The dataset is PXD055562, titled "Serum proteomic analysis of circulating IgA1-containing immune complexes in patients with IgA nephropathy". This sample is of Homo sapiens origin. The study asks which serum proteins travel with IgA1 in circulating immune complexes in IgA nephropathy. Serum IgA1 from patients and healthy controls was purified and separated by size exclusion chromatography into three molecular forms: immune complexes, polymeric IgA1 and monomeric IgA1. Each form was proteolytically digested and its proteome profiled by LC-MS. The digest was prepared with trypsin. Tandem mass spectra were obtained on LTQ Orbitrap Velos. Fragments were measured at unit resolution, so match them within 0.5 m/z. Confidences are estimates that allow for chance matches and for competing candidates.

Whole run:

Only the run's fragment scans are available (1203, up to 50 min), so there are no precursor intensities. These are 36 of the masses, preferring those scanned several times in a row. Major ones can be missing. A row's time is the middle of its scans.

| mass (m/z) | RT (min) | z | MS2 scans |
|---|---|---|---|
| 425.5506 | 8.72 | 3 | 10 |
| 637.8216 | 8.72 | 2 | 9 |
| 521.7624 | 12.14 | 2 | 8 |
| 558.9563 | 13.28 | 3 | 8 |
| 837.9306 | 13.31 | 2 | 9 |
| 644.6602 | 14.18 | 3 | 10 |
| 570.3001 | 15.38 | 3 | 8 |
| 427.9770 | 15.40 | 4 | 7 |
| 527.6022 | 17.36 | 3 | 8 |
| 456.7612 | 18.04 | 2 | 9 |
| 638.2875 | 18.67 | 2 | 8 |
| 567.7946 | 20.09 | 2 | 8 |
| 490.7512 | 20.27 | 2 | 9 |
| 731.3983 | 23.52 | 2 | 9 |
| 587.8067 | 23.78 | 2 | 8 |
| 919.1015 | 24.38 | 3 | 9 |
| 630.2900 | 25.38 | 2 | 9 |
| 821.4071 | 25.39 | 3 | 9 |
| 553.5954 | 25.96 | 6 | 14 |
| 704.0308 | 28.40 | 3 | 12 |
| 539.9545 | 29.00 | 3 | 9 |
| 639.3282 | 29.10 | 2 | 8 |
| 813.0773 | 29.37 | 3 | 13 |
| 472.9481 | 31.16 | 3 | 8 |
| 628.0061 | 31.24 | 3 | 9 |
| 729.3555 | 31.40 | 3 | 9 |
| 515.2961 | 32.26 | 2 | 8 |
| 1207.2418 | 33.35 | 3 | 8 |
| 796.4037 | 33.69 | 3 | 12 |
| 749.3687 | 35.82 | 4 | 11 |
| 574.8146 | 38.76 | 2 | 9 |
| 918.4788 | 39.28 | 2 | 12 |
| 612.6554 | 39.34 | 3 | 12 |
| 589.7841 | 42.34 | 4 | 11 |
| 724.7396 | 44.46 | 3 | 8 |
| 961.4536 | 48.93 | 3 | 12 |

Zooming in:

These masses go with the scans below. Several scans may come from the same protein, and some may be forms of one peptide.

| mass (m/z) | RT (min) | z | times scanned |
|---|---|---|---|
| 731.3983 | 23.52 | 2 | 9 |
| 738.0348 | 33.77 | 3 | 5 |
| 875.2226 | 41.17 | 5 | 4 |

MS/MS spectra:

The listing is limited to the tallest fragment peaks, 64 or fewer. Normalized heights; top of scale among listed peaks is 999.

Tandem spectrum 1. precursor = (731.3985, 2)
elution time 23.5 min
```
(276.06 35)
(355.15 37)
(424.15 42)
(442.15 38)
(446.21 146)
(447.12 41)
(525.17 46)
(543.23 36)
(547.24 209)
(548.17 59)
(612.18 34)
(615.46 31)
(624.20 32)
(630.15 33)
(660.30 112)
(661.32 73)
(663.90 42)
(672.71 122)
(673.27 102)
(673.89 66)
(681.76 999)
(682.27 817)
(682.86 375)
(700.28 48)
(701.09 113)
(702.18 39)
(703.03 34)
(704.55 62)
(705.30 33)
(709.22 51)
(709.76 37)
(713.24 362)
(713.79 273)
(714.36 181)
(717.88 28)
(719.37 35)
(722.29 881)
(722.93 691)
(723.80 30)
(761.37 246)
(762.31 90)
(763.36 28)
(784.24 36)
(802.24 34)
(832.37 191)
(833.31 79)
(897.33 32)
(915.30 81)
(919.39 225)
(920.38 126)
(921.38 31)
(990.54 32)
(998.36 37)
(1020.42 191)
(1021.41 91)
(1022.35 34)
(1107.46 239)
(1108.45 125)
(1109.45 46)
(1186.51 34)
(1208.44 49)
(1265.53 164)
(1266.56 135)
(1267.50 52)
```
Best hit: VPGTSTSATLTGLTR - 0.99
From: Fibronectin (FN1, P02751)
What each peak is:
681.76  y14²⁺
722.29  precursor-H2O²⁺
761.37  y7
1107.46  y11
919.39  y9
547.24  y5
832.37  y8
1020.42  y10
1265.53  y13
446.21  y4
1266.56  y13 13C
920.38  y9 13C
1108.45  y11 13C
672.71  y14-H2O²⁺
701.09  b8
660.30  y6
1021.41  y10 13C
762.31  y7 13C
915.30  b10
833.31  y8 13C
548.17  y5 13C
1208.44  y12
525.17  b6-H2O
424.15  b5-H2O
447.12  y4 13C
702.18  b8 13C
442.15  b5
355.15  b4
998.36  b11-H2O
784.24  b9-H2O
543.23  b6
276.06  y2
802.24  b9
612.18  b7-H2O
1186.51  b13
630.15  b7
897.33  b10-H2O

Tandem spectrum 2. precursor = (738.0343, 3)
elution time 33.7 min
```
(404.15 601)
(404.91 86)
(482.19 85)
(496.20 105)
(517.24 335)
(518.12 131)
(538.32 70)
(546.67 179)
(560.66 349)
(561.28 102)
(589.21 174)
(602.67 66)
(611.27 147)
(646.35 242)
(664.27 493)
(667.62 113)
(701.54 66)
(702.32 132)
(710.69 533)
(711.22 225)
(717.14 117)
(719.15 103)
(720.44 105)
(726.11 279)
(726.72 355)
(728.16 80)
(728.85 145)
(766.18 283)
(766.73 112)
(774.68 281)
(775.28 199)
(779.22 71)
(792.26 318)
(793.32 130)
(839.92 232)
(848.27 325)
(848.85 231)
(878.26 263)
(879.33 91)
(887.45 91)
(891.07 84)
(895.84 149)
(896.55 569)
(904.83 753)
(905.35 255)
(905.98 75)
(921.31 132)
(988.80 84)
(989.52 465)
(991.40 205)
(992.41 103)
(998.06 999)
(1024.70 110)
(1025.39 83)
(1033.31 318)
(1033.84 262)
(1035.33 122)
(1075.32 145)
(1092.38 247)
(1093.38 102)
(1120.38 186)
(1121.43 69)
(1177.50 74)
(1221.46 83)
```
Best hit: LGEHNIDVLEGNEQFINAAK isolated at M+1 - 0.85; alternatively TAEHHFTALPTDMKVEWAK - 0.10
From: Trypsin (P00761, Sus scrofa), a common contaminant
What each peak is for the first candidate:
904.83  b16²⁺
710.69  b13²⁺
664.27  b6
560.66  b10²⁺
848.27  b15²⁺
1033.31  b19²⁺
878.26  b8
991.40  b9
775.28  b14²⁺
1120.38  b10
546.67  y10²⁺
589.21  b11²⁺
717.14  y13²⁺
667.62  y12²⁺
496.20  b9²⁺
992.41  b9 13C
879.33  b8 13C
1177.50  b11
779.22  b7
1121.43  b10 13C

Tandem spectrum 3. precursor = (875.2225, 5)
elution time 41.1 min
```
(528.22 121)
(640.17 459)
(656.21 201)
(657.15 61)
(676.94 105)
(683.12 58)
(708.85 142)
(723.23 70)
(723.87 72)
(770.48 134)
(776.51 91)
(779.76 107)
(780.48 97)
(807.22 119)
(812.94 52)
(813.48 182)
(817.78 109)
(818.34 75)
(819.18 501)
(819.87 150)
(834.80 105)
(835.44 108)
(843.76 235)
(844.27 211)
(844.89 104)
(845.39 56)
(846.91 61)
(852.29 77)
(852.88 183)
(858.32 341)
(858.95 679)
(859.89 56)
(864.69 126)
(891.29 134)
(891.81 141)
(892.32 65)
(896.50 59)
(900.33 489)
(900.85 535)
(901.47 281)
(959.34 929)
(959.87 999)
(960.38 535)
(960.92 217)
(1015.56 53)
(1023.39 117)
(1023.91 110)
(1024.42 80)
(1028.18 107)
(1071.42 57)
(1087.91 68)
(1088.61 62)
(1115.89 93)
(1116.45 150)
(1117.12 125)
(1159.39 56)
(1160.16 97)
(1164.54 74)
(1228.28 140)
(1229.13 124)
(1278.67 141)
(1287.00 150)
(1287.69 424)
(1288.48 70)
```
Best hit: TPFVTHPGYDTGN(deam)GIQLPGTSGQQPSVGQQMIFEEHGFRR - 0.75; alternatively other - 0.25
From: Fibronectin (FN1, P02751), if the peptide is right
What each peak is:
959.87  y16²⁺
900.85  b17²⁺
1287.00  y23²⁺
1228.28  b24²⁺
528.22  b5-H2O
807.22  y21³⁺
779.76  b15²⁺
1028.18  b20²⁺
780.48  b7
723.23  b14²⁺
1071.42  b21²⁺

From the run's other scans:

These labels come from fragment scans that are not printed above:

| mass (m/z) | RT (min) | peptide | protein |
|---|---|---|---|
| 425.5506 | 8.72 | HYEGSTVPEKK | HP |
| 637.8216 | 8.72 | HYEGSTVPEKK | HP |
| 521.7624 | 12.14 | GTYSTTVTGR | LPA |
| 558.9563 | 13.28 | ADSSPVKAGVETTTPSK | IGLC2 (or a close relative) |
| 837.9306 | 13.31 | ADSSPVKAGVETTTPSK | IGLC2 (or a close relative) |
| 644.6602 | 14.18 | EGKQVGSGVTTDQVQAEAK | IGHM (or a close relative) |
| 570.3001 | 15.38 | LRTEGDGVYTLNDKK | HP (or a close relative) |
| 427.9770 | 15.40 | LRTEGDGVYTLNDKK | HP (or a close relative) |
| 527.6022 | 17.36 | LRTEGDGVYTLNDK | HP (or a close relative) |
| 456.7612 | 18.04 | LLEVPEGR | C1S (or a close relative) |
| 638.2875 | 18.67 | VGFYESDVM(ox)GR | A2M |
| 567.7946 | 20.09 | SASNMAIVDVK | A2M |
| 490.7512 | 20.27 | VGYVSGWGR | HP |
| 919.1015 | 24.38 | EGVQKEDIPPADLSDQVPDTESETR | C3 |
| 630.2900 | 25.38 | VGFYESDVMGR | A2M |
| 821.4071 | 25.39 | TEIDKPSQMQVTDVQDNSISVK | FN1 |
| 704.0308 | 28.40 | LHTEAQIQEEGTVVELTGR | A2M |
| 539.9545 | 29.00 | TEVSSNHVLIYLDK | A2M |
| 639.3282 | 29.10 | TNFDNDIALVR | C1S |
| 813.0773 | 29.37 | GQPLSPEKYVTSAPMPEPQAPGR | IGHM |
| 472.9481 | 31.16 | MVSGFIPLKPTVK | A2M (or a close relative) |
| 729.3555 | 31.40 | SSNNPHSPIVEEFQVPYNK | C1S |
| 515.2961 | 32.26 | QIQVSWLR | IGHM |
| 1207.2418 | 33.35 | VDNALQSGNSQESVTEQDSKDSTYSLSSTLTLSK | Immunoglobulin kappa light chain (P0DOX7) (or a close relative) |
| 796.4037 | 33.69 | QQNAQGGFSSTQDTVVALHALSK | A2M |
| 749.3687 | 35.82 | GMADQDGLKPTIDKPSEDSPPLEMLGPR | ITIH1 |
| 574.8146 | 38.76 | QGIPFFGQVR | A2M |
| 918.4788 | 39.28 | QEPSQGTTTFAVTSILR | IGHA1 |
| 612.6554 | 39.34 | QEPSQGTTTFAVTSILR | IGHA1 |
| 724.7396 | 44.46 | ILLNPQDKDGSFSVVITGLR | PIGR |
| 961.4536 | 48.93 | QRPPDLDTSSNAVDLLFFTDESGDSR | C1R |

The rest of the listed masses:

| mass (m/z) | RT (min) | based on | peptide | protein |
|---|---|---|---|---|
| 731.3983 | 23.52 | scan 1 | VPGTSTSATLTGLTR | FN1 |
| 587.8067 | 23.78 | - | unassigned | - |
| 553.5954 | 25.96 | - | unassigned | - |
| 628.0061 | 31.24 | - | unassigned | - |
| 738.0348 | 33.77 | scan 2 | LGEHNIDVLEGNEQFINAAK isolated at M+1 | Trypsin (P00761) of Sus scrofa, a contaminant |
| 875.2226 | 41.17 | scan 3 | TPFVTHPGYDTGN(deam)GIQLPGTSGQQPSVGQQMIFEEHGFRR (uncertain) | FN1, if the peptide is right |
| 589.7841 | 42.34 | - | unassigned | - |